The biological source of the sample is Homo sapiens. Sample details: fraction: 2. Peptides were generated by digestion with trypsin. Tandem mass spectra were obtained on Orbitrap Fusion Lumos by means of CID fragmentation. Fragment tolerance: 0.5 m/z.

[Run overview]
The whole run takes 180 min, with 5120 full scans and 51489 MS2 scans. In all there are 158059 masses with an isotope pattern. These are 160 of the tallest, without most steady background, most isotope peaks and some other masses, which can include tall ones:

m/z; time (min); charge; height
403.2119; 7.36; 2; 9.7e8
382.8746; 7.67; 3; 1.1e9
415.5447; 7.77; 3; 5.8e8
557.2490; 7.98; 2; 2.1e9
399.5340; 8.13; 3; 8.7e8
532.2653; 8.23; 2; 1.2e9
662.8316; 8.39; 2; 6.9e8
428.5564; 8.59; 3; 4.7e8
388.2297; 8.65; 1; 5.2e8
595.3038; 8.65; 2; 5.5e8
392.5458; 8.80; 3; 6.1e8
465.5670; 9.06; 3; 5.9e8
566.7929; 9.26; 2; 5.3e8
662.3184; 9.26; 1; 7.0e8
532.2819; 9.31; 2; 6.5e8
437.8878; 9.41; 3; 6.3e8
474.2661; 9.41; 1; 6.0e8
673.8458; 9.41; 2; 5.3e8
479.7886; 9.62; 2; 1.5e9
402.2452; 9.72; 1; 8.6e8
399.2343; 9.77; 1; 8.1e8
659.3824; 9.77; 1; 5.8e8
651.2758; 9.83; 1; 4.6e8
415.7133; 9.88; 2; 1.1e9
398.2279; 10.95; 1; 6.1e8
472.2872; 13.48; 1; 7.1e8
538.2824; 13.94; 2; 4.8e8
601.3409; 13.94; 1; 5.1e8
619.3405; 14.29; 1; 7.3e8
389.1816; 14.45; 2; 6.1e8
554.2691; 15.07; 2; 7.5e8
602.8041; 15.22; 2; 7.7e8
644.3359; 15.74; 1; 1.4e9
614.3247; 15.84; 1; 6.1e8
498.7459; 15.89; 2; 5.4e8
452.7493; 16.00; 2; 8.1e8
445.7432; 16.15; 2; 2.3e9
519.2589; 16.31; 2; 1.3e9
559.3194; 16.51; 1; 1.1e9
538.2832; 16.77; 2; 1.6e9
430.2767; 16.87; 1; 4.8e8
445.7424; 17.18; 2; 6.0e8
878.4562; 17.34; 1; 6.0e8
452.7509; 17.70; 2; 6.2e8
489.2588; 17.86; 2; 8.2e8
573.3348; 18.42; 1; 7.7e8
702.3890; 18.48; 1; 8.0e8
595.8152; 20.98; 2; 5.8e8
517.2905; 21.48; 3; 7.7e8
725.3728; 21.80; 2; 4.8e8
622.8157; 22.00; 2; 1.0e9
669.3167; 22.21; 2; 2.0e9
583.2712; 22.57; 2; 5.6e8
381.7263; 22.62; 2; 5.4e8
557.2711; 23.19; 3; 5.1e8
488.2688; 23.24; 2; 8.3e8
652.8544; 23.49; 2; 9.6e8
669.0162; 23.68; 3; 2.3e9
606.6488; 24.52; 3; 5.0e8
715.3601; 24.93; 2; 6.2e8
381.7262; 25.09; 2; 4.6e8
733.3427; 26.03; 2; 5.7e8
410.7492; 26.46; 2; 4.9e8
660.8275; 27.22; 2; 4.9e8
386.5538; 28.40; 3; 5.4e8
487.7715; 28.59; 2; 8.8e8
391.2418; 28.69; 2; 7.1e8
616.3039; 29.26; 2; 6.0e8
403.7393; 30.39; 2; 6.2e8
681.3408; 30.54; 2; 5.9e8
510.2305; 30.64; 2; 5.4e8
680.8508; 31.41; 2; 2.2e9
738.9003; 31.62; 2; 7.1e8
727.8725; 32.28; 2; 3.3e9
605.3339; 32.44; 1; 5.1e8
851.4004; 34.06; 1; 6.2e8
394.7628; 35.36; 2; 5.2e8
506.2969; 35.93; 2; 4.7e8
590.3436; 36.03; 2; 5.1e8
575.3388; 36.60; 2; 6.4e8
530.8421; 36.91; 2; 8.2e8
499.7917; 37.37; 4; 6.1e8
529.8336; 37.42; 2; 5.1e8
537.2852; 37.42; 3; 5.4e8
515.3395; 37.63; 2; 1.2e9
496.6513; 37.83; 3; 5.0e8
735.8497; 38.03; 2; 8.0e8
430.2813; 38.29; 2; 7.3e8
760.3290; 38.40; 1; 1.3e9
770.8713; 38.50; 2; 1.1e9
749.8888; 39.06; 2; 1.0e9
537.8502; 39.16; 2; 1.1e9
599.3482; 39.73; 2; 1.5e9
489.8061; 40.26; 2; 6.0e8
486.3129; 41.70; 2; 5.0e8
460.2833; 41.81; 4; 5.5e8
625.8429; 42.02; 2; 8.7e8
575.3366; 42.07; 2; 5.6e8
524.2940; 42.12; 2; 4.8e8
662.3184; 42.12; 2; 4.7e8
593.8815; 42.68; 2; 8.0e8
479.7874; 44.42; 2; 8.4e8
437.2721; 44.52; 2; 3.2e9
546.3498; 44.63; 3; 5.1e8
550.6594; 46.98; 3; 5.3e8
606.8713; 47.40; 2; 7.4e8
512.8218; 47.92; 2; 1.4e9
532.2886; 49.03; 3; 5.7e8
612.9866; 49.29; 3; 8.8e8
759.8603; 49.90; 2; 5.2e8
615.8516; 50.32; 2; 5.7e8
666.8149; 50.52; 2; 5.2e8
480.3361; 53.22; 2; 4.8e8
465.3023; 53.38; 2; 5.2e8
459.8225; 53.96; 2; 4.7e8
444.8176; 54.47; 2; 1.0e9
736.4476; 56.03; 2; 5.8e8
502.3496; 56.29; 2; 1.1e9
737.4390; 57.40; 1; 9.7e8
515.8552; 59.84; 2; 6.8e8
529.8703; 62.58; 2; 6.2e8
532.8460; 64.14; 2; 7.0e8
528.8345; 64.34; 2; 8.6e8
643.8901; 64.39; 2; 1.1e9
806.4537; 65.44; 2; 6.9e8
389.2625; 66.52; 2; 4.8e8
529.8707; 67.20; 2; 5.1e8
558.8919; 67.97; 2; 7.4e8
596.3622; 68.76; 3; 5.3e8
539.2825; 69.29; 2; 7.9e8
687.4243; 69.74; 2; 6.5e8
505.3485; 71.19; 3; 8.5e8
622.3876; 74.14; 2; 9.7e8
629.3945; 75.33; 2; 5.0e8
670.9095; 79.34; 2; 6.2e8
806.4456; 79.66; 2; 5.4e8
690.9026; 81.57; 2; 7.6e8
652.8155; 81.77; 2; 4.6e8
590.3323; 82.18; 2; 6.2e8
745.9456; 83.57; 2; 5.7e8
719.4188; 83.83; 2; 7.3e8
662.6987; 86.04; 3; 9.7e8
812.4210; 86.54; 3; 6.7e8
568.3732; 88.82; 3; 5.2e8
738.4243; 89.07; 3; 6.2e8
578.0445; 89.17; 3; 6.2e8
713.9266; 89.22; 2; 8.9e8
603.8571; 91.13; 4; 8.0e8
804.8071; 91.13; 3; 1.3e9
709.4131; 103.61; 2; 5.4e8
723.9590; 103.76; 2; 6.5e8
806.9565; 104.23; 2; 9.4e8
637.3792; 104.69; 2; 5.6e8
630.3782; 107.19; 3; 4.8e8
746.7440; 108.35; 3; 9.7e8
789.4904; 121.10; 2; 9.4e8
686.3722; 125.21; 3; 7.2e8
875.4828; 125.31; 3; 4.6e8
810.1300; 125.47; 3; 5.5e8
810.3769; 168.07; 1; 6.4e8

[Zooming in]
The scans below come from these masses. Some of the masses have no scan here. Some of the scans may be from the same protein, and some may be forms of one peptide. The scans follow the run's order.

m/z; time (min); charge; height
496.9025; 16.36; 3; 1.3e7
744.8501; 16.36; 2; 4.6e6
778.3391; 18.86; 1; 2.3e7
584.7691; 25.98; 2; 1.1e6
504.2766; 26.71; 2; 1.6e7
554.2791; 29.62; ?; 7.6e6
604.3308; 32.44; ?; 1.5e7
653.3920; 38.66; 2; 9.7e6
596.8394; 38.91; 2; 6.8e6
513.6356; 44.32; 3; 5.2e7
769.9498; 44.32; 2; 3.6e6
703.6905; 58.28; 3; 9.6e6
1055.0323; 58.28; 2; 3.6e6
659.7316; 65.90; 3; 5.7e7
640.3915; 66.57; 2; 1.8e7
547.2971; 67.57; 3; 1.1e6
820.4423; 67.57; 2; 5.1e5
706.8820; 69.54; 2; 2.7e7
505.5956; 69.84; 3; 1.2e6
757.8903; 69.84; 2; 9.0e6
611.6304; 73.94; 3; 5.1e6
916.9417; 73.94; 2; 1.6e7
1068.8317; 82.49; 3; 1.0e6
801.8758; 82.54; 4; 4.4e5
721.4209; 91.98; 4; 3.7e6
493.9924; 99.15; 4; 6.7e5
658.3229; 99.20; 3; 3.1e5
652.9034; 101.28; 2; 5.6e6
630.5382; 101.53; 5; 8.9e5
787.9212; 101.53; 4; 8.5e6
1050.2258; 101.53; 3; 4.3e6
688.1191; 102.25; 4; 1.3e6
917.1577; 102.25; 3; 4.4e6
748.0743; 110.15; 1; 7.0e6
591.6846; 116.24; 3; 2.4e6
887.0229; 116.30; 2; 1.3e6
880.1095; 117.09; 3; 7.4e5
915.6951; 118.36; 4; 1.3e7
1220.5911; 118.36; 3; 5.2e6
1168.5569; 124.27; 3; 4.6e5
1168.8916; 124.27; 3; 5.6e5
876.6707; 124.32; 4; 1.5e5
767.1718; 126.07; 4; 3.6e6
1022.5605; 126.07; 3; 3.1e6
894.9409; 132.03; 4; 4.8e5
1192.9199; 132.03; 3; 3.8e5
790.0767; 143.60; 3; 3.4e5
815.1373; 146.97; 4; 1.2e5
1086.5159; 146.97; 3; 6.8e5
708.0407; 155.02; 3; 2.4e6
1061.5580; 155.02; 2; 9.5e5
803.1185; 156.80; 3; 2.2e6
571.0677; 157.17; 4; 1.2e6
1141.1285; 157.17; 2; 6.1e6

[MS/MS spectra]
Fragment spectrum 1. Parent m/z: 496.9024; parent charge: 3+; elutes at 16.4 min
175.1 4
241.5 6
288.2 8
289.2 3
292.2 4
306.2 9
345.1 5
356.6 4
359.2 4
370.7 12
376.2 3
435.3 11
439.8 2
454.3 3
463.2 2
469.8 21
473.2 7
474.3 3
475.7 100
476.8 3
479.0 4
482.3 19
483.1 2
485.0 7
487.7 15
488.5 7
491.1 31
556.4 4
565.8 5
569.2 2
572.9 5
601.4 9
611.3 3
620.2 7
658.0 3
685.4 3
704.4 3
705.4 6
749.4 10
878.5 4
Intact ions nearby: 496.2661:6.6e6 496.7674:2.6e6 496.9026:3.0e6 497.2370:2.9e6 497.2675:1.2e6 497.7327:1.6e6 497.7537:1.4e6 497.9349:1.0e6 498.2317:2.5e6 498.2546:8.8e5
Suggested sequence: [+229.1629]-N[+0.9840]HEEEM[+15.9949]NALR (0.99)
Interpreted peaks: y1 175.1; y2 288.2; b3(2+) 306.2; b1 345.1; y3 359.2; b4(2+) 370.7; b5(2+) 435.3; y7(2+) 439.8; a2 454.3; y4 473.2; y4 isotope 474.3; b2 482.3; b2 isotope 483.1; p-H2O(3+) 491.1; b7(2+) 565.8; y9(2+) 572.9; b8(2+) 601.4; b3 611.3; y5 620.2; b9(2+) 658.0; y6 749.4; y7 878.5

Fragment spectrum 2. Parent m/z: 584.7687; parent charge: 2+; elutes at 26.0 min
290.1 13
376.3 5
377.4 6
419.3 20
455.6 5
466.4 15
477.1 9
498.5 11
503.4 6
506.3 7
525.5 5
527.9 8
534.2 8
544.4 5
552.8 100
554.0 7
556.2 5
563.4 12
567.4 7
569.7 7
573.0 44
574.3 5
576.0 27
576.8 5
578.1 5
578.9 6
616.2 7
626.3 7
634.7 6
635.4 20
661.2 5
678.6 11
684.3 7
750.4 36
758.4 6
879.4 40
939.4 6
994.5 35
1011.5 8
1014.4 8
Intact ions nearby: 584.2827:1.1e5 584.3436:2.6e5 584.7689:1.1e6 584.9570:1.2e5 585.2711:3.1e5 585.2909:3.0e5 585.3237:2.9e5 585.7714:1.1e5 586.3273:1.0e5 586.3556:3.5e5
Suggested sequence: [+229.1629]-FEEDEDR (0.99)
Interpreted peaks: y2 290.1; b1 377.4; y3 419.3; b2 506.3; y4 534.2; p-H2O(2+) 576.0; b3 635.4; b4 750.4; b5 879.4; b6 994.5

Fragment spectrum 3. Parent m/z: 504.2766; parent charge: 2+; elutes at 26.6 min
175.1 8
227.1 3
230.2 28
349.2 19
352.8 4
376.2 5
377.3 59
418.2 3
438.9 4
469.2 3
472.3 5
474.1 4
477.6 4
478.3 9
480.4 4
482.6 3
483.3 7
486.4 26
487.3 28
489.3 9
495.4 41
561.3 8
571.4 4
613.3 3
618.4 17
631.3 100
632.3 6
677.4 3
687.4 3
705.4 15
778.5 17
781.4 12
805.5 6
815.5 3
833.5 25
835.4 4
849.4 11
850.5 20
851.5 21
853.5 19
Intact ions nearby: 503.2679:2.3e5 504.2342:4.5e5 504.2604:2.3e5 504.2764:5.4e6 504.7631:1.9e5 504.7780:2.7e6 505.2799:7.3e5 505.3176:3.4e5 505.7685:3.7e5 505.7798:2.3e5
Suggested sequence: [+229.1629]-FPSGSQR (0.99)
Interpreted peaks: y1 175.1; a1 349.2; b1 377.3; p-H2O(2+) 495.4; b3 561.3; y6-H2O 613.3; b4 618.4; y6 631.3; y6 isotope 632.3; a5 677.4; b5-H2O 687.4; b5 705.4; a6 805.5; b6-H2O 815.5; b6 833.5

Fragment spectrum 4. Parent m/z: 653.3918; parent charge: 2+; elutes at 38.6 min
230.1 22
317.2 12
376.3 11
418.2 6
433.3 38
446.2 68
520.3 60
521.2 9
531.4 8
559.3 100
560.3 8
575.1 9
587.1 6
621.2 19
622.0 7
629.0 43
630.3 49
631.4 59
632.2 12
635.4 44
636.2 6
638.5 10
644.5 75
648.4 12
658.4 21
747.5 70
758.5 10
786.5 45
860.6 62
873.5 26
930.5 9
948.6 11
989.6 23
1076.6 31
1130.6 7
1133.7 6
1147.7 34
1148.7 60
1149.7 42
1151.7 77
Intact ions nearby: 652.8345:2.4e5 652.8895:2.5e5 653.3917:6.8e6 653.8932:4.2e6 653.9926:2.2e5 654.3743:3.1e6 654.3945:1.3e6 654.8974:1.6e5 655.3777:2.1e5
Suggested sequence: [+229.1629]-SELVQSGK[+229.1629] (0.99)
Interpreted peaks: b1 317.2; y1 376.3; a2 418.2; y2 433.3; b2 446.2; y3 520.3; y3 isotope 521.2; a3 531.4; b3 559.3; b3 isotope 560.3; p-H2O(2+) 644.5; y4 648.4; b4 658.4; y5 747.5; a5 758.5; b5 786.5; y6 860.6; b6 873.5; b7 930.5; y7 989.6

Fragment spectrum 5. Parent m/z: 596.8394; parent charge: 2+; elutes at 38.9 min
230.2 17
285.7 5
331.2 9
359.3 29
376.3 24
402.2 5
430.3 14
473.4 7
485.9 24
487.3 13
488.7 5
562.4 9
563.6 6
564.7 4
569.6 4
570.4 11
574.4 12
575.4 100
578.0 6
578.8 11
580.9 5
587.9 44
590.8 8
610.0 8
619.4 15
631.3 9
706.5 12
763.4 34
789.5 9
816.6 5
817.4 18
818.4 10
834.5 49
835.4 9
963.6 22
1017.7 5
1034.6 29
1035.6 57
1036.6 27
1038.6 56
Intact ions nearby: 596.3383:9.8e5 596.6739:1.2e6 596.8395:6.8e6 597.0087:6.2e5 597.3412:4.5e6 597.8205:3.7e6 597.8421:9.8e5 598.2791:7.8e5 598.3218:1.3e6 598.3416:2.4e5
Suggested sequence: [+229.1629]-EAGSGWK[+229.1629] (0.99)
Interpreted peaks: a1 331.2; b1 or y1-NH3 359.3; y1 376.3; a2 402.2; b2 430.3; b3 487.3; y2 562.4; b4 574.4; p-H2O(2+) 587.9; y3 619.4; b5 631.3; y4 706.5; y5 763.4; a6 789.5; b6 817.4; b6 isotope 818.4; y6 834.5; y6 isotope 835.4

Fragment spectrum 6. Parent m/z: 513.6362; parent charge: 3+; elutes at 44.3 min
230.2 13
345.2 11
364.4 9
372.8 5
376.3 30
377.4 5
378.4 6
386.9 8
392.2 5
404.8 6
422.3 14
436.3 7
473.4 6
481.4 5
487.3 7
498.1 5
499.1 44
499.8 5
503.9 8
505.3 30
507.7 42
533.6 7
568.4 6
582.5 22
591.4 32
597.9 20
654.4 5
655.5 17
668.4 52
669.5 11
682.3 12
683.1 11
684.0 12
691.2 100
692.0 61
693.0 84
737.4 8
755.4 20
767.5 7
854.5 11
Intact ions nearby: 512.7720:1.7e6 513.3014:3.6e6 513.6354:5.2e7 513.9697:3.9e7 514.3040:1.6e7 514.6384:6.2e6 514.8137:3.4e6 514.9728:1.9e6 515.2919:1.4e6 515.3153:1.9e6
Suggested sequence: [+229.1629]-DRLGTVYEK[+229.1629] (0.99)
Interpreted peaks: b1 345.2; y1 376.3; y1 isotope 377.4; b5(2+) 386.9; b6(2+) 436.3; a2 473.4; y2-H2O 487.3; y2 505.3; p-H2O(3+) 507.7; b8(2+) 582.5; y8(2+) 597.9; b4-NH3 654.4; y3 668.4; y3 isotope 669.5; b5-NH3 755.4; y4 767.5; b6-NH3 854.5

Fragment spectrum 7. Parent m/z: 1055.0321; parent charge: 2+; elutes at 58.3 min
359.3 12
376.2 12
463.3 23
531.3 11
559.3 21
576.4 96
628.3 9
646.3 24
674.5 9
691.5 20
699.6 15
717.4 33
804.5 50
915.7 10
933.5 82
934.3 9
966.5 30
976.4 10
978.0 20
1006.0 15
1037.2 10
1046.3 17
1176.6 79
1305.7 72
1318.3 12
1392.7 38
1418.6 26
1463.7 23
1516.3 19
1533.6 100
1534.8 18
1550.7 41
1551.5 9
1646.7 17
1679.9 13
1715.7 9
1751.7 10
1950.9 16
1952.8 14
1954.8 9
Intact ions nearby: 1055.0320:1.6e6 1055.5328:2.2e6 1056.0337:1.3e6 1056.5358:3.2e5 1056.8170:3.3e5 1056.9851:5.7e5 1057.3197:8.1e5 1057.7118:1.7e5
Suggested sequence: [+229.1629]-EAESASENEEIDISK[+229.1629] (0.99)
Interpreted peaks: b1 or y1-NH3 359.3; y1 376.2; y2 463.3; a3 531.3; b3 559.3; y3 576.4; b4-H2O 628.3; b4 646.3; y4 691.5; b5 717.4; y5 804.5; b7 or y6 933.5; p-H2O(2+) 1046.3; y8 1176.6; y9 1305.7; y10 1392.7; b11 1418.6; y11 1463.7; b12 1533.6; b12 isotope 1534.8; y12 1550.7; b13 1646.7; y13 1679.9

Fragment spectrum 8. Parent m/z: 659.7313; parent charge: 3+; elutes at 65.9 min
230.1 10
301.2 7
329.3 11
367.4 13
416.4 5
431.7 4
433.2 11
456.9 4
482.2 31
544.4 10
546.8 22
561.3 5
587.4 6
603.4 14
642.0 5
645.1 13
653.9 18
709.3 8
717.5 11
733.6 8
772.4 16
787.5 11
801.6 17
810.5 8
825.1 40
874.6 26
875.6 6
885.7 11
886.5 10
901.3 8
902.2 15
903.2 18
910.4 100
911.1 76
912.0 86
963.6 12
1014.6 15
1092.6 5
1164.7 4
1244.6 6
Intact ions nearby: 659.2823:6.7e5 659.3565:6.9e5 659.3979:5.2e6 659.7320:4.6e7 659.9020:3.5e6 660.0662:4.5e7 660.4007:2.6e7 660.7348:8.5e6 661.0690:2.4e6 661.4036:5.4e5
Suggested sequence: [+229.1629]-VSQDLIETEK[+229.1629]K[+229.1629] (0.99)
Interpreted peaks: a1 301.2; b1 329.3; y2(2+) 367.4; b2 416.4; y3(2+) 431.7; y4(2+) 482.2; b3 544.4; y5(2+) 546.8; y6(2+) 603.4; p-H2O(3+) 653.9; y8(2+) 717.5; y2 733.6; b5 772.4; b10(2+) 801.6; y10(2+) 825.1; y4 963.6; b7 1014.6; y5 1092.6; b9 1244.6

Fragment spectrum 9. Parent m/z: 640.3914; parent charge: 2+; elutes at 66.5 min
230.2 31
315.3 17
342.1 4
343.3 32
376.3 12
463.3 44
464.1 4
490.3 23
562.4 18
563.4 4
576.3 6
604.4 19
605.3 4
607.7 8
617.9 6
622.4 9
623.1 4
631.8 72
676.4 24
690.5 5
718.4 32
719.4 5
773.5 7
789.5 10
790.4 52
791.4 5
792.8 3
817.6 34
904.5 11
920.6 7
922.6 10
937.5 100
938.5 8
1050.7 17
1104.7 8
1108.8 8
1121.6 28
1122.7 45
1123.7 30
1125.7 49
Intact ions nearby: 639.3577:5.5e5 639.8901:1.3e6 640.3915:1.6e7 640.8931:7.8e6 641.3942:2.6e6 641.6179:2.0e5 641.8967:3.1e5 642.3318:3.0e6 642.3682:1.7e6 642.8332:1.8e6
Suggested sequence: [+229.1629]-IFNNVSK[+229.1629] (0.99)
Interpreted peaks: a1 315.3; b1 343.3; y1 376.3; y2 463.3; y2 isotope 464.1; b2 490.3; y3 562.4; y3 isotope 563.4; a3 576.3; b3 604.4; b3 isotope 605.3; p-H2O(2+) 631.8; y4 676.4; a4 690.5; b4 718.4; b4 isotope 719.4; y5-NH3 773.5; a5 789.5; y5 790.4; y5 isotope 791.4; b5 817.6; b6 904.5; y6-NH3 920.6; y6 937.5; y6 isotope 938.5

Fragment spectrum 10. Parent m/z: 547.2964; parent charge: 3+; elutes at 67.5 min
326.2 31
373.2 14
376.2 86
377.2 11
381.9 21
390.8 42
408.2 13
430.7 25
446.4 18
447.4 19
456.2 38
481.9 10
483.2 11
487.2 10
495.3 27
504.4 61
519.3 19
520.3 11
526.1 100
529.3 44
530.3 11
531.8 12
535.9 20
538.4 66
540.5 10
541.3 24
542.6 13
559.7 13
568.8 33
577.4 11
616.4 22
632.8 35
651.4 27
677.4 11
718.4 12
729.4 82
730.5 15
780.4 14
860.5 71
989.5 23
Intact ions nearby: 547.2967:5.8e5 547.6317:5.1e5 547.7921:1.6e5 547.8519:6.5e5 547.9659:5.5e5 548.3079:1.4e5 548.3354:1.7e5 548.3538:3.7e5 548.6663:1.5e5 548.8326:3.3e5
Suggested sequence: [+229.1629]-AVSEIMEM[+15.9949]QK[+229.1629] (0.99)
Interpreted peaks: y3(2+) 326.2; y1 376.2; y1 isotope 377.2; y4(2+) 390.8; b6(2+) 430.7; y5-H2O(2+) 447.4; y5(2+) 456.2; b7(2+) 495.3; y2 504.4; p-H2O(3+) 541.3; b8-H2O(2+) 559.7; b8(2+) 568.8; y7(2+) 577.4; b4 616.4; b9(2+) 632.8; y3 651.4; b5 729.4; b5 isotope 730.5; y4 780.4; b6 860.5; b7 989.5

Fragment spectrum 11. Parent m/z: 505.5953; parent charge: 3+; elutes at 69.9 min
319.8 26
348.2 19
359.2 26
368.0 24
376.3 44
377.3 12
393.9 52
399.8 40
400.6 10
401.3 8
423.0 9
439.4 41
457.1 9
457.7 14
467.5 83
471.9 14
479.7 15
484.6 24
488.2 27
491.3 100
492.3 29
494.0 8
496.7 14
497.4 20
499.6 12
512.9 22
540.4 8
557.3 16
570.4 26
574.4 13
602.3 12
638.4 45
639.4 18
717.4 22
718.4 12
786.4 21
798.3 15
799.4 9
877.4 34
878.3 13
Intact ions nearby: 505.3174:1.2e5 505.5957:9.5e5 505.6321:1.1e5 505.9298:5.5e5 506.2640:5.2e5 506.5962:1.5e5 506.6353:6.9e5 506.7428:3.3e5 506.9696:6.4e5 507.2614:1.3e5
Suggested sequence: [+229.1629]-VEVC[+57.0215]C[+57.0215]FDK[+229.1629] (0.99)
Interpreted peaks: y3(2+) 319.8; b4(2+) or y1-NH3 359.2; y1 376.3; y1 isotope 377.3; y4(2+) 399.8; b5(2+) 439.4; y5(2+) 479.7; y2 491.3; y2 isotope 492.3; p-H2O(3+) 499.6; b6(2+) 512.9; b3 557.3; b7(2+) 570.4; y3 638.4; y3 isotope 639.4; b4 717.4; b4 isotope 718.4; y4 798.3; y4 isotope 799.4; b5 877.4; b5 isotope 878.3

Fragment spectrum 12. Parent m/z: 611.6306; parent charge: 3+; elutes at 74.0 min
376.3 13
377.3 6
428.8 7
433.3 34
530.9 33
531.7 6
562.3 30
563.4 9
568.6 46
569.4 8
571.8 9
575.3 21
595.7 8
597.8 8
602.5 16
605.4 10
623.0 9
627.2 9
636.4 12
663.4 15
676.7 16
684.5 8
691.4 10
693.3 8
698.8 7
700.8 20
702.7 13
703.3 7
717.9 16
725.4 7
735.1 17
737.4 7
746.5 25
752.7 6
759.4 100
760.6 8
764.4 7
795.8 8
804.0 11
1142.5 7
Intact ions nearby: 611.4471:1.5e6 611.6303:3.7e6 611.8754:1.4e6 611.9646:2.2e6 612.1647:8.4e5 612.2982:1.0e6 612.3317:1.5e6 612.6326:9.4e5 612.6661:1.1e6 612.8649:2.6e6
Suggested sequence: [+42.0106]-ALDGPEQM[+15.9949]ELEEGK[+229.1629] (0.99)
Interpreted peaks: y1 376.3; y2 433.3; y3 562.3; y3 isotope 563.4; b10(2+) 571.8; y8-H2O(2+) 595.7; b11-H2O(2+) 627.2; b11(2+) 636.4; y4 691.4; b12(2+) 700.8; y10(2+) 717.9; y11-H2O(2+) 737.4; y11(2+) 746.5; y12(2+) 804.0; b10 1142.5

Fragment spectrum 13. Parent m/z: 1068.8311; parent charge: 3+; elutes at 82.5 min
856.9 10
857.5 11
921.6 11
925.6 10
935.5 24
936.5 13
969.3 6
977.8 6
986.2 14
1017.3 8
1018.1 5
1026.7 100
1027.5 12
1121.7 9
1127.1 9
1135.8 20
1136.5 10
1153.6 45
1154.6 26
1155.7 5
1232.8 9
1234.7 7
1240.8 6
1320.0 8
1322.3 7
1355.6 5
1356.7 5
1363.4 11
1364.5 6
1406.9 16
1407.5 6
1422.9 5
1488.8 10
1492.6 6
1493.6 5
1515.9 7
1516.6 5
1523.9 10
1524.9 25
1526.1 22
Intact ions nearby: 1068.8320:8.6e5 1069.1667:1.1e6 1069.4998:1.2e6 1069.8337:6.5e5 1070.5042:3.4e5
Suggested sequence: [+229.1629]-YSSSSGGSYEEEK[+229.1629]SDSMPLYSNWR (0.99)
Interpreted peaks: y12(2+) 856.9; y13(2+) 921.6; b13(2+) 925.6; y7 935.5; y7 isotope 936.5; b14(2+) 969.3; y14(2+) 986.2; b15(2+) 1026.7; b17(2+) 1135.8; y9-NH3 1136.5; y9 1153.6; y9 isotope 1154.6; y19(2+) 1232.8; b10 1234.7; b19(2+) 1240.8; y21(2+) 1320.0; b20(2+) 1322.3; y11 1355.6; y11 isotope 1356.7; b11 or y22(2+) 1363.4; y23(2+) 1406.9; b22(2+) 1422.9; b12 1492.6; b12 isotope 1493.6; b23(2+) 1515.9

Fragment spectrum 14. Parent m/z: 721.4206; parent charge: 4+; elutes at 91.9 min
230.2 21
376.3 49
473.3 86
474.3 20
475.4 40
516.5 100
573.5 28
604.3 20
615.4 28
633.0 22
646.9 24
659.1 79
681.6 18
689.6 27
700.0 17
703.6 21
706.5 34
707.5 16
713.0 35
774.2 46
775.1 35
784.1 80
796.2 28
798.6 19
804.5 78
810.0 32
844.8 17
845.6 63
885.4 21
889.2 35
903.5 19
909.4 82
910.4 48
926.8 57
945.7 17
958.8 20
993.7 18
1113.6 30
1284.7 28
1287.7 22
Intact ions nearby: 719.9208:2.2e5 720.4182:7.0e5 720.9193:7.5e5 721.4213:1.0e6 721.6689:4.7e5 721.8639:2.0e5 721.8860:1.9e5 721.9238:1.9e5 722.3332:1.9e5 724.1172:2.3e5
Suggested sequence: [+229.1629]-SK[+229.1629]ELDNFC[+57.0215]NPIIYK[+229.1629]PK[+229.1629] (0.99)
Interpreted peaks: y1 376.3; y2 473.3; y2 isotope 474.3; b5(2+) 516.5; b6(2+) 573.5; b7(2+) 646.9; y7(2+) 659.1; b9(2+) 784.1; y9(2+) 796.2; b14(3+) 804.5; b11(2+) 889.2; y11(2+) 926.8; b12(2+) 945.7; y4 993.7

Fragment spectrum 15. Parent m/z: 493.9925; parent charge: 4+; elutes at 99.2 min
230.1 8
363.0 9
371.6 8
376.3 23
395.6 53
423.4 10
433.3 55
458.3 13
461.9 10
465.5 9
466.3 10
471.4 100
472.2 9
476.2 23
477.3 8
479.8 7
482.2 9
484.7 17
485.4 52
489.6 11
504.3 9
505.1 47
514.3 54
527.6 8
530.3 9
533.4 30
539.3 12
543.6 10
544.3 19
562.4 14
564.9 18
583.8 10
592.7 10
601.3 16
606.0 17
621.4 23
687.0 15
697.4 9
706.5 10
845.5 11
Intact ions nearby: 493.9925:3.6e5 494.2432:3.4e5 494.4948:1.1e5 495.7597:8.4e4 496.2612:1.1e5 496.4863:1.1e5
Suggested sequence: [+229.1629]-DGQAMLWDLNEGK[+229.1629] and a calcium ion in place of two protons (+37.947 Da), position not fixed by the fragments (0.90)
Interpreted peaks: y1 376.3; b6(2+) 423.4; y2 433.3; p-H2O(4+) 489.6; b3 530.3; y3 562.4; y7(2+) 564.9; b8-H2O(2+) 583.8; b8(2+) 592.7; b4 601.3; y8(2+) 621.4; y9(2+) 687.0; b10-H2O(2+) 697.4; b10(2+) 706.5; b6 845.5

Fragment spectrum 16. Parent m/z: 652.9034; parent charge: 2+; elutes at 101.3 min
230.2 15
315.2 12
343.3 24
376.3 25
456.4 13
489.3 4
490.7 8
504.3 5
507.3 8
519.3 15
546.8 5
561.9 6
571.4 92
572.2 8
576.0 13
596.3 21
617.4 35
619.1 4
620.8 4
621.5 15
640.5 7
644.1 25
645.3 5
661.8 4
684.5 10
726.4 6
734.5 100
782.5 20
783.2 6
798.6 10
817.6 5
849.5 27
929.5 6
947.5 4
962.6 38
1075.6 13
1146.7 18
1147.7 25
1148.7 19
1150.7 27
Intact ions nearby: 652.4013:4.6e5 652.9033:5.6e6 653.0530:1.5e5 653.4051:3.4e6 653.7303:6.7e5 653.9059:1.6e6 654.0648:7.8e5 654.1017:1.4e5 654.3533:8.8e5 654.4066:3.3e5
Suggested sequence: [+229.1629]-LLDLNMK[+229.1629] (0.99)
Interpreted peaks: a1 315.2; b1 343.3; y1 376.3; b2 456.4; y2-H2O 489.3; y2 507.3; b3 571.4; b3 isotope 572.2; y3 621.5; p-H2O(2+) 644.1; b4 684.5; y4 734.5; b5 798.6; y5 849.5; b6 929.5; y6 962.6

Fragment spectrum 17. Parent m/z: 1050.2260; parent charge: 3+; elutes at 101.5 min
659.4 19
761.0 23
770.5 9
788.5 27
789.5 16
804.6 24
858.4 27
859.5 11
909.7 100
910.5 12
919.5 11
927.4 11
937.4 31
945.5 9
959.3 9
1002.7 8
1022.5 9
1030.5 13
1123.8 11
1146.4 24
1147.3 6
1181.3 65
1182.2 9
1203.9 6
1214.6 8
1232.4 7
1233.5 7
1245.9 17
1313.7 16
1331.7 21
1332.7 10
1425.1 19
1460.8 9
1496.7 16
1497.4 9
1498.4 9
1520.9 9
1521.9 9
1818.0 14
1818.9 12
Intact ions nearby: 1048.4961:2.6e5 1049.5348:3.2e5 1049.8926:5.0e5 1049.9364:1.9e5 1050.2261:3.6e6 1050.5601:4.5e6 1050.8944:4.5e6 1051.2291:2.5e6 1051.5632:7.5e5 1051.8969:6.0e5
Suggested sequence: [+229.1629]-APSEEDSLSSVPISPYK[+229.1629]DEPWK[+229.1629] (0.99)
Interpreted peaks: y3 659.4; y8(2+) 761.0; y4-H2O 770.5; y4 788.5; y4 isotope 789.5; y9(2+) 804.6; b6 858.4; b6 isotope 859.5; y11(2+) 909.7; b7-H2O 927.4; b7 945.5; y12(2+) 959.3; y13(2+) 1002.7; a8 1030.5; b17(2+) 1123.8; y16(2+) 1146.4; b18(2+) 1181.3; y17(2+) 1203.9; b10-H2O 1214.6; b10 1232.4; b10 isotope 1233.5; b19(2+) 1245.9; b11-H2O 1313.7; b11 1331.7; y21(2+) 1425.1; y8 1520.9; y8 isotope 1521.9; y11 1818.0; y11 isotope 1818.9

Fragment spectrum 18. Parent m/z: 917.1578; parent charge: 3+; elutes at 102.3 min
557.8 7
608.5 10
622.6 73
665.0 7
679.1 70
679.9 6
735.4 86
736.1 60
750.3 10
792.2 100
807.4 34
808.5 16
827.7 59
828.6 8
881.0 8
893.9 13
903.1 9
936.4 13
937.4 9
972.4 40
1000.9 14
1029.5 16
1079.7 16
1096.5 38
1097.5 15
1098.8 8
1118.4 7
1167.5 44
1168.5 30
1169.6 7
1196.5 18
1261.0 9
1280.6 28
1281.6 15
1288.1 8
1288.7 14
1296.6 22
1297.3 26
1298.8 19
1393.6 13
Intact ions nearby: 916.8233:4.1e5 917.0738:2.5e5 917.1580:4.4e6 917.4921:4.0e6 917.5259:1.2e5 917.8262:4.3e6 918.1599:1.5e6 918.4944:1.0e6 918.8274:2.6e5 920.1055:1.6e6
Suggested sequence: [+229.1629]-EGVLK[+229.1629]EEILLAC[+57.0215]EGGTGTC[+57.0215]VR (0.99)
Interpreted peaks: b6(2+) 557.8; b7(2+) 622.6; b8(2+) 679.1; b9(2+) 735.4; y7 750.3; b10(2+) 792.2; y8 807.4; y8 isotope 808.5; b11(2+) 827.7; y9 936.4; y9 isotope 937.4; b13(2+) 972.4; b14(2+) 1000.9; b15(2+) 1029.5; b16(2+) 1079.7; y10 1096.5; y10 isotope 1097.5; y18(2+) 1118.4; y11 1167.5; y11 isotope 1168.5; y20(2+) 1196.5; y12 1280.6; y12 isotope 1281.6; b20(2+) 1288.1; y13 1393.6

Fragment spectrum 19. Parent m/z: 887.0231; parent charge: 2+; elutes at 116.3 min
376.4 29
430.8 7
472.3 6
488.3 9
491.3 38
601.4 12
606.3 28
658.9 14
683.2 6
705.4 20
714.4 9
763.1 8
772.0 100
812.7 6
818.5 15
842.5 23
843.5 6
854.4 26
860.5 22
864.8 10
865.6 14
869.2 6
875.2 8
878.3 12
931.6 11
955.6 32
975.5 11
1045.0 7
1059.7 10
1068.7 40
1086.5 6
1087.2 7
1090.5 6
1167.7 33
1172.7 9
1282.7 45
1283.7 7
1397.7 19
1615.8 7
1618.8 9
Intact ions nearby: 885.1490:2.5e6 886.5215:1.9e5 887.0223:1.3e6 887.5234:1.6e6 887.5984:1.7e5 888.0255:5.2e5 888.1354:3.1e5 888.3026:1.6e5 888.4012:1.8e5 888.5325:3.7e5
Suggested sequence: [+229.1629]-IEELQLIVN[+0.9840]DK[+229.1629] (0.99)
Interpreted peaks: y1 376.4; b2 472.3; y2 491.3; b3 601.4; y3 606.3; y4 705.4; b4 714.4; y5 818.5; b5 842.5; b5 isotope 843.5; p-H2O(2+) 878.3; y6 931.6; b6 955.6; y7 1059.7; b7 1068.7; b8 1167.7; y8 1172.7; b9 1282.7; b10 1397.7

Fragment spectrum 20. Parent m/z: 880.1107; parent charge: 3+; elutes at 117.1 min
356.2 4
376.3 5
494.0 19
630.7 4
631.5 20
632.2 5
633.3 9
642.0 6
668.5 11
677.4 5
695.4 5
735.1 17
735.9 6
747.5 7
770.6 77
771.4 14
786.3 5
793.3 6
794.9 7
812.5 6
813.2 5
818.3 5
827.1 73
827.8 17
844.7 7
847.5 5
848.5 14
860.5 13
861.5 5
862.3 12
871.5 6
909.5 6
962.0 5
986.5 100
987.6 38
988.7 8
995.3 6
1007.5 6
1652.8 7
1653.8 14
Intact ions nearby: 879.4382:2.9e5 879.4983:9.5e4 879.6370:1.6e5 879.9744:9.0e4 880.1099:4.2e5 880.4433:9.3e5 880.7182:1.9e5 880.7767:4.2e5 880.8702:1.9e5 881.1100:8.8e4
Suggested sequence: [+229.1629]-N[+0.9840]GMTLLM[+15.9949]MGSADALPEEPSAK[+229.1629] (0.60); else [+229.1629]-N[+0.9840]GMTLLMM[+15.9949]GSADALPEEPSAK[+229.1629] (0.10); else [+229.1629]-N[+0.9840]GM[+15.9949]TLLMMGSADALPEEPSAK[+229.1629] (0.05); else anything else (0.25)
Interpreted peaks under the best match: y1 376.3; y7(2+) 494.0; y4 631.5; b10(2+) 642.0; b11-H2O(2+) 668.5; b11(2+) 677.4; b12(2+) 735.1; b5 747.5; b13(2+) 770.6; b14(2+) 827.1; b6 860.5; b6 isotope 861.5; y6-H2O 871.5; y7 986.5; y7 isotope 987.6; b7 1007.5; b14 1652.8

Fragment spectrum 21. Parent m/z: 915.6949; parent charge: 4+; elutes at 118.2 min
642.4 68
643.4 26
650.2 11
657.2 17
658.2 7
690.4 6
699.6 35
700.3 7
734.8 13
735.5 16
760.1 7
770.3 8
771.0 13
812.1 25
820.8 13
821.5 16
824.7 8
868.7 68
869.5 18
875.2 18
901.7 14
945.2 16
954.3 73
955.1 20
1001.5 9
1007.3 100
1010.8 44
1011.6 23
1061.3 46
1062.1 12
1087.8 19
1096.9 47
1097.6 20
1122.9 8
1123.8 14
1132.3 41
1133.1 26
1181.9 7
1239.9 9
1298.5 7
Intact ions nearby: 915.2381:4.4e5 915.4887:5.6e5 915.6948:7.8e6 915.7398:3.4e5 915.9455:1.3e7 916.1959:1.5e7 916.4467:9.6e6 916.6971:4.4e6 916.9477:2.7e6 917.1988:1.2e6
Suggested sequence: [+229.1629]-TDPVPEEGEDVAATISATETLSEEEQEELRR (0.90)
Interpreted peaks: b4 642.4; b4 isotope 643.4; y12(2+) 760.1; y13(2+) 824.7; b15-H2O(2+) or b6 868.7; y14(2+) 875.2; y16(2+) 954.3; b18(2+) 1007.3; y17(2+) 1010.8; y18(2+) 1061.3; y19(2+) 1096.9; y20-H2O(2+) 1122.9; y20(2+) 1132.3; y21(2+) 1181.9; b10 1298.5

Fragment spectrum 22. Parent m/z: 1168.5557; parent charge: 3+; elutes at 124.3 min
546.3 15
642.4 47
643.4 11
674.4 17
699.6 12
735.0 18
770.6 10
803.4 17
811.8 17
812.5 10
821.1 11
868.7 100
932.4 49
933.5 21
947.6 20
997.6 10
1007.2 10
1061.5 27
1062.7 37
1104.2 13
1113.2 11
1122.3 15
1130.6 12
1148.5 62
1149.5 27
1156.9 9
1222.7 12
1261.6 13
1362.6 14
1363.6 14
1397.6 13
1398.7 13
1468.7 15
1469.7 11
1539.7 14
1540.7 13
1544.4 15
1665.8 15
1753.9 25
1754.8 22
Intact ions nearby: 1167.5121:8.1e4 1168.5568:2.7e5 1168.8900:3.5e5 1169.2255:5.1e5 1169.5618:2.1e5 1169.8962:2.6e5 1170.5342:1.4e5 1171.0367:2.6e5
Suggested sequence: [+229.1629]-TDPVPEEGEDVAATISATETLSEEEQEELR (0.99)
Interpreted peaks: y4 546.3; b4 642.4; b4 isotope 643.4; y5 674.4; b11(2+) 699.6; b12(2+) 735.0; y6 803.4; b14(2+) 821.1; b15-H2O(2+) 868.7; y7 932.4; y7 isotope 933.5; b17-H2O(2+) 947.6; b7 997.6; b18(2+) 1007.2; y8 1061.5; b19-H2O(2+) 1062.7; b20-H2O(2+) 1113.2; b20(2+) 1122.3; y9-H2O 1130.6; y9 1148.5; y9 isotope 1149.5; y10 1261.6; y11 1362.6; y11 isotope 1363.6; b11 1397.6; b11 isotope 1398.7; b12 1468.7; b12 isotope 1469.7; b13 1539.7; b13 isotope 1540.7; b27(2+) 1544.4; b29(2+) 1665.8; b15 1753.9; b15 isotope 1754.8

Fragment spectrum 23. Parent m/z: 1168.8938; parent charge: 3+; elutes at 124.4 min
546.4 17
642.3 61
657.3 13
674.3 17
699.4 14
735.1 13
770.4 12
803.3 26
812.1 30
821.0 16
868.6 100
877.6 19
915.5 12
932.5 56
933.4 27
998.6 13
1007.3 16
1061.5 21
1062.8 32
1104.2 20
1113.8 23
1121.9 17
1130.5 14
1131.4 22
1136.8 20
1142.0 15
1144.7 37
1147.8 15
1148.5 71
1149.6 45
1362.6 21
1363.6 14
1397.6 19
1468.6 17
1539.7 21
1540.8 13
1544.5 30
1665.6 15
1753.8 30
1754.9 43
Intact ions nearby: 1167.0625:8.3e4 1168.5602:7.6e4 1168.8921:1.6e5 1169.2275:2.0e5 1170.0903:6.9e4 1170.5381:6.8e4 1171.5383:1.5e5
Suggested sequence: [+229.1629]-TDPVPEEGEDVAATISATETLSEEEQEELR with an M+1 precursor (0.90)
Interpreted peaks: y4 546.4; b4 642.3; y5-NH3 657.3; y5 674.3; b11(2+) 699.4; b13(2+) 770.4; y6 803.3; b14(2+) 821.0; b15-H2O(2+) or b6 868.6; b15(2+) 877.6; y7 or y16(2+) 932.5; b18(2+) 1007.3; y8 1061.5; b19-H2O(2+) 1062.8; b20(2+) 1121.9; y9-H2O 1130.5; y9-NH3 1131.4; y9 1148.5; y9 isotope 1149.6; y11 1362.6; y11 isotope 1363.6; b11 1397.6; b12 1468.6; b13 1539.7; b13 isotope 1540.8; b27(2+) 1544.5; b29(2+) 1665.6; b15 1753.8

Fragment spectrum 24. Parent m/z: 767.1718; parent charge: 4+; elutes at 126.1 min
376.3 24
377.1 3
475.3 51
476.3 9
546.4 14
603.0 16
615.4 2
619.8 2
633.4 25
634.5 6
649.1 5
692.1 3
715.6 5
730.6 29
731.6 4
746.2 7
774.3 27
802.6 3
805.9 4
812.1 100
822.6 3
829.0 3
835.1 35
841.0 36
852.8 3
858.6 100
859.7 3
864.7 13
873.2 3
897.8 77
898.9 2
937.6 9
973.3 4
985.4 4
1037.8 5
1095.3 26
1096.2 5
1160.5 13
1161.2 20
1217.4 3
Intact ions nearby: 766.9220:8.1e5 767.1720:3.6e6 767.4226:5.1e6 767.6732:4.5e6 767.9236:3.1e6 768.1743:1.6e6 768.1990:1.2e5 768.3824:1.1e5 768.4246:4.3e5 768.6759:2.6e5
Suggested sequence: [+229.1629]-EIVK[+229.1629]FEPQVDTEAEDMISAVK[+229.1629] (0.99)
Interpreted peaks: y1 376.3; y2 475.3; y2 isotope 476.3; y3 546.4; b6(2+) 603.0; y4-H2O 615.4; y4 633.4; y4 isotope 634.5; b8(2+) 715.6; b10(2+) 822.6; b11(2+) 873.2; b12(2+) 937.6; b13(2+) 973.3; b14(2+) 1037.8; b15(2+) 1095.3; b16(2+) 1160.5; b17(2+) 1217.4

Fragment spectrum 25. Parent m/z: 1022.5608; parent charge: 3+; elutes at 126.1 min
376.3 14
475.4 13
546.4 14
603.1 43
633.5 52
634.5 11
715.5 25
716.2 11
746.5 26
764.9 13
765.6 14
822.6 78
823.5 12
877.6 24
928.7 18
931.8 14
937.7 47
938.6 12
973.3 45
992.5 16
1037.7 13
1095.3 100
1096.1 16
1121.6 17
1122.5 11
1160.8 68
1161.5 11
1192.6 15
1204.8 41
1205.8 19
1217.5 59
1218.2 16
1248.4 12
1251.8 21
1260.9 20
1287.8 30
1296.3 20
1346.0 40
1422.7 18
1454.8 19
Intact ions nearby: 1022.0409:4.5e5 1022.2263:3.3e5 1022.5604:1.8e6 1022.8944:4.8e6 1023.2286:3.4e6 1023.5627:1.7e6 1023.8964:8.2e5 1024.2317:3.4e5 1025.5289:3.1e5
The same neutral mass as scan 24, in a different charge state and at about the same time. Shared peaks include that scan's b14(2+), b15(2+), b16(2+), b17(2+), y1, y2, y3 and y4.
Suggested sequence: [+229.1629]-EIVK[+229.1629]FEPQVDTEAEDMISAVK[+229.1629] (0.99)
Interpreted peaks: y1 376.3; y2 475.4; y3 546.4; b6(2+) 603.1; y4 633.5; y4 isotope 634.5; b8(2+) 715.5; y5 746.5; b9(2+) 764.9; b10(2+) 822.6; y6 877.6; b4 or b12-H2O(2+) 928.7; y15(2+) 931.8; b12(2+) 937.7; b13(2+) 973.3; y7 992.5; b14(2+) 1037.7; b15(2+) 1095.3; y8 1121.6; y8 isotope 1122.5; b16(2+) 1160.8; y9 1192.6; b6 1204.8; b6 isotope 1205.8; b17(2+) 1217.5; y18(2+) 1248.4; b18-H2O(2+) 1251.8; b18(2+) 1260.9; b19(2+) 1296.3; b20(2+) 1346.0; y11 1422.7

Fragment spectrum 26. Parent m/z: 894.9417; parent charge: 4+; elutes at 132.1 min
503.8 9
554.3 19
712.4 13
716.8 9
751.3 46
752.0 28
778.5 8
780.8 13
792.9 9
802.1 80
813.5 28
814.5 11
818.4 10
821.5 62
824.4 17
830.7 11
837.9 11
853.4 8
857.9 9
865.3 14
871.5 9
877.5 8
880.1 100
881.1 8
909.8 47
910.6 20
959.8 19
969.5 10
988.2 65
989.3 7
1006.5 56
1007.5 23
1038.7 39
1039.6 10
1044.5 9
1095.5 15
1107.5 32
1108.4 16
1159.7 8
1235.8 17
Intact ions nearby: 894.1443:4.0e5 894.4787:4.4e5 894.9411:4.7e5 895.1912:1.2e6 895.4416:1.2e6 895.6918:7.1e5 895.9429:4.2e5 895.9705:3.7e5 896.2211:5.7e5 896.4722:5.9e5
Suggested sequence: [+229.1629]-LPGTMSVESEQLTGVPLDDSAITPMC[+57.0215]EVTGGR (0.90)
Interpreted peaks: y9(2+) 503.8; y10(2+) 554.3; y7 778.5; b13(2+) 802.1; b14(2+) 830.7; b15(2+) 880.1; y17(2+) 909.8; y18(2+) 959.8; y19(2+) 988.2; y9 1006.5; y9 isotope 1007.5; y20(2+) 1038.7; b8 1044.5; y10 1107.5; y10 isotope 1108.4; b22(2+) 1235.8

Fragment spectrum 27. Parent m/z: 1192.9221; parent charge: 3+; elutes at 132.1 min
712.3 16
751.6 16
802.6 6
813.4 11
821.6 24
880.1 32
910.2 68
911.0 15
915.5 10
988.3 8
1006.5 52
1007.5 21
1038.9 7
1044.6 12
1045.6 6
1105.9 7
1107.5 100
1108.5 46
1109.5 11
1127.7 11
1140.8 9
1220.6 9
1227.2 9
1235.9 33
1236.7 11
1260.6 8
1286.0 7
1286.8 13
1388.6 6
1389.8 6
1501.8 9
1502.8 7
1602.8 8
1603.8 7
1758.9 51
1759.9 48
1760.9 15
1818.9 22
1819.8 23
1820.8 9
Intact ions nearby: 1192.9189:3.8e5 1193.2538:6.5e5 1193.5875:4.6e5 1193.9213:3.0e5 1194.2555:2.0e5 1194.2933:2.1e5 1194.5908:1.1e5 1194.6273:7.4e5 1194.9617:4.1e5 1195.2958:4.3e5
Same neutral mass as scan 26, at another charge and at about the same time. Shared peaks include scan 26's b8, b15(2+), b22(2+), y9, y10, y17(2+), y19(2+) and y20(2+).
Suggested sequence: [+229.1629]-LPGTMSVESEQLTGVPLDDSAITPMC[+57.0215]EVTGGR (0.90)
Interpreted peaks: b12(2+) 751.6; b15(2+) 880.1; y17(2+) 910.2; b7 915.5; y19(2+) 988.3; y9 1006.5; y9 isotope 1007.5; y20(2+) 1038.9; b8 1044.6; b8 isotope 1045.6; y10 1107.5; y10 isotope 1108.5; y11 1220.6; b22(2+) 1235.9; b10 1260.6; b23(2+) 1286.0; b11 1388.6; b11 isotope 1389.8; b12 1501.8; b12 isotope 1502.8; b13 1602.8; b13 isotope 1603.8; b15 1758.9; b15 isotope 1759.9; y17 1818.9; y17 isotope 1819.8

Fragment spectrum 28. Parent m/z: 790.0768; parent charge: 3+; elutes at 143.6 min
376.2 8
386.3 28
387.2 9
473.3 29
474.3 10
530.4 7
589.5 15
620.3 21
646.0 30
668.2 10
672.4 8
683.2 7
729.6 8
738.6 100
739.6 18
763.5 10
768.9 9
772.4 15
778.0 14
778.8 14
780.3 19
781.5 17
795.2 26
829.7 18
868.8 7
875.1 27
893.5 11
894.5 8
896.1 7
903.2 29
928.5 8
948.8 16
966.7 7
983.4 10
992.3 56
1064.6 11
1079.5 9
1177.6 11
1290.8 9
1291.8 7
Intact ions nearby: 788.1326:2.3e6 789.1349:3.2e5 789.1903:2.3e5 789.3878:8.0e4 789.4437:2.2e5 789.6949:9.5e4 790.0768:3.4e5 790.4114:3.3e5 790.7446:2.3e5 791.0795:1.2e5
Suggested sequence: [+229.1629]-LYTLDGGDIINALC[+57.0215]FSPNR (0.99)
Interpreted peaks: y3 386.3; y3 isotope 387.2; y4 473.3; y4 isotope 474.3; b9(2+) 589.5; y5 620.3; b10(2+) 646.0; b12-H2O(2+) 729.6; b12(2+) 738.6; y6 780.3; b13(2+) 795.2; b14(2+) 875.1; y7 893.5; y7 isotope 894.5; b15(2+) 948.8; b16(2+) 992.3; b8 1064.6; b9 1177.6; b10 1290.8; b10 isotope 1291.8

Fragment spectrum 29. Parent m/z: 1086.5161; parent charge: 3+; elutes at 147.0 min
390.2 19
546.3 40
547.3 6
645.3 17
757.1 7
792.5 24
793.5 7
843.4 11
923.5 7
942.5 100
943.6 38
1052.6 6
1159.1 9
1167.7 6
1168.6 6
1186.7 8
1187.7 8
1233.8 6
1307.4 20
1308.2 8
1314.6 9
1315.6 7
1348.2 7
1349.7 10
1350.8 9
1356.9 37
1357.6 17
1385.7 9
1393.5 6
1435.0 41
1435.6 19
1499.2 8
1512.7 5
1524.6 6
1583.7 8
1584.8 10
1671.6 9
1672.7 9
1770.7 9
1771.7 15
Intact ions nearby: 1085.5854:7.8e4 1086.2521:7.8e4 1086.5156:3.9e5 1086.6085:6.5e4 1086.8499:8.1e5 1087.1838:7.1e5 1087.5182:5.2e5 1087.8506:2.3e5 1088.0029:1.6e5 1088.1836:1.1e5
Suggested sequence: [+229.1629]-AVAGEADVPFYYASGSEFDEMFVGVGASR (0.99)
Interpreted peaks: y4 390.2; y6 546.3; y6 isotope 547.3; y7 645.3; y8 792.5; y8 isotope 793.5; b7 843.4; y9 923.5; b8 942.5; b8 isotope 943.6; y10 1052.6; y11 1167.7; b10 1186.7; b21(2+) 1233.8; b22(2+) 1307.4; y12 1314.6; y12 isotope 1315.6; b11 1349.7; b11 isotope 1350.8; b23(2+) 1356.9; b25(2+) 1435.0; b13 1583.7; b13 isotope 1584.8

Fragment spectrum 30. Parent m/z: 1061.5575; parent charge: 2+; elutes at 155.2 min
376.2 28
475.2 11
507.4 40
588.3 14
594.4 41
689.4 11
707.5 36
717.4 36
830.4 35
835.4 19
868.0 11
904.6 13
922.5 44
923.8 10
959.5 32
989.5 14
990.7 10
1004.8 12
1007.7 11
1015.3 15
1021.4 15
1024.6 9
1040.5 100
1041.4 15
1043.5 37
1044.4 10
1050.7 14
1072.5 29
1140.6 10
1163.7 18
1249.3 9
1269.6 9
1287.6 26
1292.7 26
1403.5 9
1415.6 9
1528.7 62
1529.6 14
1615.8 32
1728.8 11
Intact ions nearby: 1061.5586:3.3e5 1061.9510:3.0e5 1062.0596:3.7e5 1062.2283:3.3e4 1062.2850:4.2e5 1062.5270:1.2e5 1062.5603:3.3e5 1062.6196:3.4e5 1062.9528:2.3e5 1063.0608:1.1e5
Suggested sequence: TMQNLEIELQSQLSMK[+229.1629] (0.99)
Interpreted peaks: y1 376.2; b4 475.2; y2 507.4; b5 588.3; y3 594.4; a6 689.4; y4 707.5; b6 717.4; b7 830.4; y5 835.4; y6-H2O 904.6; y6 922.5; b8 959.5; y7 1050.7; b9 1072.5; y8 1163.7; b11-H2O 1269.6; b11 1287.6; y9 1292.7; b12 1415.6; b13 1528.7; b13 isotope 1529.6; b14 1615.8; b15-H2O 1728.8

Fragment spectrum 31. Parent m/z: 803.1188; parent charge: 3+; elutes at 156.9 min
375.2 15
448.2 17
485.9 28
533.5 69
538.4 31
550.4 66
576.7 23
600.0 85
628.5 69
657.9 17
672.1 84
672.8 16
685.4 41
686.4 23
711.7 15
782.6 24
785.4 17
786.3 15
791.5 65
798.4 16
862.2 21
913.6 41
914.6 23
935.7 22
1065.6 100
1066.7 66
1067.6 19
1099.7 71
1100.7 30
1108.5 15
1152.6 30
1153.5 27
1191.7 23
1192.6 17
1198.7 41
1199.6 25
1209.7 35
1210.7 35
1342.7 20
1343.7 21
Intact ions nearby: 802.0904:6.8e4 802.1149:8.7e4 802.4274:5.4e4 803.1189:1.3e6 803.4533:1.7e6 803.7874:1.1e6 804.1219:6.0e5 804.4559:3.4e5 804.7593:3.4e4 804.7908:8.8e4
Suggested sequence: [+229.1629]-LLNETLGEVGSPGLLFYSLR (0.90)
Interpreted peaks: y3 375.2; b7(2+) 485.9; y9(2+) 533.5; y4 538.4; b8(2+) 550.4; y10(2+) 576.7; b9(2+) 600.0; b10(2+) 628.5; b11(2+) 672.1; y5 685.4; y5 isotope 686.4; b12-H2O(2+) 711.7; b5-H2O 782.6; y6 798.4; b15(2+) 862.2; b6 913.6; b6 isotope 914.6; b16(2+) 935.7; y9 1065.6; y9 isotope 1066.7; b8 1099.7; b8 isotope 1100.7; y10 1152.6; y10 isotope 1153.5; y11-H2O 1191.7; y11-H2O isotope 1192.6; b9 1198.7; b9 isotope 1199.6; y11 1209.7; b11 1342.7; b11 isotope 1343.7

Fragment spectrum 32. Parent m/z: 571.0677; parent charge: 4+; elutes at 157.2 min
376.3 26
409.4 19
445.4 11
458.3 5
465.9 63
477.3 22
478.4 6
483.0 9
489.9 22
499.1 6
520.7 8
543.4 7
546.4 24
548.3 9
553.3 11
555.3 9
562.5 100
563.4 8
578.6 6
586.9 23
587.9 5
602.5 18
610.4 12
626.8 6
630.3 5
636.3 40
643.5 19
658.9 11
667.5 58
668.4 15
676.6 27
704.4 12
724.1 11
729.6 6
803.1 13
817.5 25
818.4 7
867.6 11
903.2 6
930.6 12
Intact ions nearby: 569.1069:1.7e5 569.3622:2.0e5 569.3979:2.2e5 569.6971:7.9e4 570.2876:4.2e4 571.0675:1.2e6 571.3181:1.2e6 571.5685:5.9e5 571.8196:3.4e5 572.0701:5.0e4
Suggested sequence: [+229.1629]-TMLELLNQLDGFEATK[+229.1629] (0.99)
Interpreted peaks: y1 376.3; b5(2+) 409.4; b6(2+) 465.9; y2 477.3; y2 isotope 478.4; y8-H2O(2+) 546.4; y3 548.3; y8(2+) 555.3; b8(2+) 586.9; y9-H2O(2+) 610.4; b9(2+) 643.5; y10-H2O(2+) 667.5; y10(2+) 676.6; b4 704.4; y11-H2O(2+) 724.1; b11(2+) 729.6; b12(2+) 803.1; b5 817.5; b5 isotope 818.4; b13(2+) 867.6; b14(2+) 903.2; b6 930.6

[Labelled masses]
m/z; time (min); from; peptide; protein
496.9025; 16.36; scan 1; [+229.1629]-N[+0.9840]HEEEM[+15.9949]NALR; KRT14 (or a close relative)
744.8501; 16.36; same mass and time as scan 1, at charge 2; [+229.1629]-N[+0.9840]HEEEM[+15.9949]NALR; KRT14 (or a close relative)
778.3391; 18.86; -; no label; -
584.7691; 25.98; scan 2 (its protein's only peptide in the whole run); [+229.1629]-FEEDEDR; IP6K2 (rests on one peptide)
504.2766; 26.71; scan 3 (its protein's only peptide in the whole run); [+229.1629]-FPSGSQR; SDE2 (rests on one peptide)
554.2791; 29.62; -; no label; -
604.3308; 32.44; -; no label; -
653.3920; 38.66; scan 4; [+229.1629]-SELVQSGK[+229.1629]; KRT14 (or a close relative)
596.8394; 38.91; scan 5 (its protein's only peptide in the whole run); [+229.1629]-EAGSGWK[+229.1629]; FOXJ3 (rests on one peptide)
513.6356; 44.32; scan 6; [+229.1629]-DRLGTVYEK[+229.1629]; HSPA4L
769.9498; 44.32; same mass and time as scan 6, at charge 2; [+229.1629]-DRLGTVYEK[+229.1629]; HSPA4L
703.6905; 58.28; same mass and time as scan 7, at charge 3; [+229.1629]-EAESASENEEIDISK[+229.1629]; FRYL
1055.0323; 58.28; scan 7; [+229.1629]-EAESASENEEIDISK[+229.1629]; FRYL
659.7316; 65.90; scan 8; [+229.1629]-VSQDLIETEK[+229.1629]K[+229.1629]; IKBIP
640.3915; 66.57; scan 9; [+229.1629]-IFNNVSK[+229.1629]; FRYL
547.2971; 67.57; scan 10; [+229.1629]-AVSEIMEM[+15.9949]QK[+229.1629]; IKBIP
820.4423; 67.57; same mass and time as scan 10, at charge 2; [+229.1629]-AVSEIMEM[+15.9949]QK[+229.1629]; IKBIP
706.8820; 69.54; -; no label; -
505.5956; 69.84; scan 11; [+229.1629]-VEVC[+57.0215]C[+57.0215]FDK[+229.1629]; ATP13A1
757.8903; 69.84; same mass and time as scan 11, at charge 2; [+229.1629]-VEVC[+57.0215]C[+57.0215]FDK[+229.1629]; ATP13A1
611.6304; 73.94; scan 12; [+42.0106]-ALDGPEQM[+15.9949]ELEEGK[+229.1629]; PSMC5
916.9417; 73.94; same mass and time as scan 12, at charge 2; [+42.0106]-ALDGPEQM[+15.9949]ELEEGK[+229.1629]; PSMC5
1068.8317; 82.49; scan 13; [+229.1629]-YSSSSGGSYEEEK[+229.1629]SDSMPLYSNWR; FRYL
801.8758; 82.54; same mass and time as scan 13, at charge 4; [+229.1629]-YSSSSGGSYEEEK[+229.1629]SDSMPLYSNWR; FRYL
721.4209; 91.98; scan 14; [+229.1629]-SK[+229.1629]ELDNFC[+57.0215]NPIIYK[+229.1629]PK[+229.1629]; HSPA4L
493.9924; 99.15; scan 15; [+229.1629]-DGQAMLWDLNEGK[+229.1629] with a calcium ion in place of two protons (+37.947 Da) (unlocalised); RACK1
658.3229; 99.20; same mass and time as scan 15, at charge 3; [+229.1629]-DGQAMLWDLNEGK[+229.1629] plus a calcium ion in place of two protons (+37.947 Da), site not determined; RACK1
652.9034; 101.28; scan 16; [+229.1629]-LLDLNMK[+229.1629]; INTS6 (or a close relative)
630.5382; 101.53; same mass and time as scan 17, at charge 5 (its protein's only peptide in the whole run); [+229.1629]-APSEEDSLSSVPISPYK[+229.1629]DEPWK[+229.1629]; MRPS18B (rests on one peptide)
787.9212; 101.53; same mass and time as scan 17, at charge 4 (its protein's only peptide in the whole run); [+229.1629]-APSEEDSLSSVPISPYK[+229.1629]DEPWK[+229.1629]; MRPS18B (rests on one peptide)
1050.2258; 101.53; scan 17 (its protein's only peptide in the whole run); [+229.1629]-APSEEDSLSSVPISPYK[+229.1629]DEPWK[+229.1629]; MRPS18B (rests on one peptide)
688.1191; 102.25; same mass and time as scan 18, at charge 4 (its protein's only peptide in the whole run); [+229.1629]-EGVLK[+229.1629]EEILLAC[+57.0215]EGGTGTC[+57.0215]VR; ADISSP (rests on one peptide)
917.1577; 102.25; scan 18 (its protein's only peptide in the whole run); [+229.1629]-EGVLK[+229.1629]EEILLAC[+57.0215]EGGTGTC[+57.0215]VR; ADISSP (rests on one peptide)
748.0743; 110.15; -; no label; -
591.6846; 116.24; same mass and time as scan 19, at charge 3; [+229.1629]-IEELQLIVN[+0.9840]DK[+229.1629]; PSMC5
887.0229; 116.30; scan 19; [+229.1629]-IEELQLIVN[+0.9840]DK[+229.1629]; PSMC5
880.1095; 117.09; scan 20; [+229.1629]-N[+0.9840]GMTLLM[+15.9949]MGSADALPEEPSAK[+229.1629] (uncertain); USP14, if the peptide is right
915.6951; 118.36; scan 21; [+229.1629]-TDPVPEEGEDVAATISATETLSEEEQEELRR; TPD52
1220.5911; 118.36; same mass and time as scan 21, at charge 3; [+229.1629]-TDPVPEEGEDVAATISATETLSEEEQEELRR; TPD52
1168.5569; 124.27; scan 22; [+229.1629]-TDPVPEEGEDVAATISATETLSEEEQEELR; TPD52
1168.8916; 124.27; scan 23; [+229.1629]-TDPVPEEGEDVAATISATETLSEEEQEELR with an M+1 precursor; TPD52
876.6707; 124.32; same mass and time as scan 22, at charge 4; [+229.1629]-TDPVPEEGEDVAATISATETLSEEEQEELR; TPD52
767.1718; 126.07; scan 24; [+229.1629]-EIVK[+229.1629]FEPQVDTEAEDMISAVK[+229.1629]; BAZ1B
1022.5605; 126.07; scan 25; [+229.1629]-EIVK[+229.1629]FEPQVDTEAEDMISAVK[+229.1629]; BAZ1B
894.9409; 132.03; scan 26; [+229.1629]-LPGTMSVESEQLTGVPLDDSAITPMC[+57.0215]EVTGGR; INTS6
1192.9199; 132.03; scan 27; [+229.1629]-LPGTMSVESEQLTGVPLDDSAITPMC[+57.0215]EVTGGR; INTS6
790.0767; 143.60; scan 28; [+229.1629]-LYTLDGGDIINALC[+57.0215]FSPNR; RACK1
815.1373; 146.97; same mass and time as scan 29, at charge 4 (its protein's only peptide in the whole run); [+229.1629]-AVAGEADVPFYYASGSEFDEMFVGVGASR; YME1L1 (rests on one peptide)
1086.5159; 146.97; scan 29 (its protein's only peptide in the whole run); [+229.1629]-AVAGEADVPFYYASGSEFDEMFVGVGASR; YME1L1 (rests on one peptide)
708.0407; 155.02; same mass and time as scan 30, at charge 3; TMQNLEIELQSQLSMK[+229.1629]; KRT14 (or a close relative)
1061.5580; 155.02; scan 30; TMQNLEIELQSQLSMK[+229.1629]; KRT14 (or a close relative)
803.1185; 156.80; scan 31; [+229.1629]-LLNETLGEVGSPGLLFYSLR; IPO4
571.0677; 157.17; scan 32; [+229.1629]-TMLELLNQLDGFEATK[+229.1629]; PSMC5
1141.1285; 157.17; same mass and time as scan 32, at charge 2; [+229.1629]-TMLELLNQLDGFEATK[+229.1629]; PSMC5

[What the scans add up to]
- Scans 1, 4 and 30: 3 peptides of Keratin, type I cytoskeletal 14 (KRT14, P02533). These scans cover residues 252-261, 321-328 and 337-352 of its 472 residues. 2 of the peptides could also come from a close relative.
- Scans 6 and 14: 2 peptides of Heat shock 70 kDa protein 4L (HSPA4L, O95757). These scans cover residues 633-641 and 775-790 of its 839 residues.
- Scans 7, 9 and 13: 3 peptides of Protein furry homolog-like (FRYL, O94915). These scans cover residues 1532-1555, 2280-2286 and 2881-2895 of its 3013 residues.
- Scans 8 and 10: 2 peptides of Isoform 4 of Inhibitor of nuclear factor kappa-B kinase-interacting protein (IKBIP, Q70UQ0-4). These scans cover residues 286-296 and 314-323 of its 377 residues.
- Scans 12, 19 and 32: 3 peptides of 26S proteasome regulatory subunit 8 (PSMC5, P62195). These scans cover residues 2-15, 28-38 and 272-287 of its 406 residues.
- Scans 15 and 28: 2 peptides of Small ribosomal subunit protein RACK1 (RACK1, P63244). These scans cover residues 213-225 and 227-245 of its 317 residues.
- Scans 16, 26 and 27: 2 peptides of Integrator complex subunit 6 (INTS6, Q9UL03). These scans cover residues 175-206 and 516-522 of its 887 residues. 1 of the peptides could also come from a close relative.
- Scans 21, 22 and 23: 2 peptides of Tumor protein D52 (TPD52, P55327). These scans cover residues 51-81 of its 224 residues.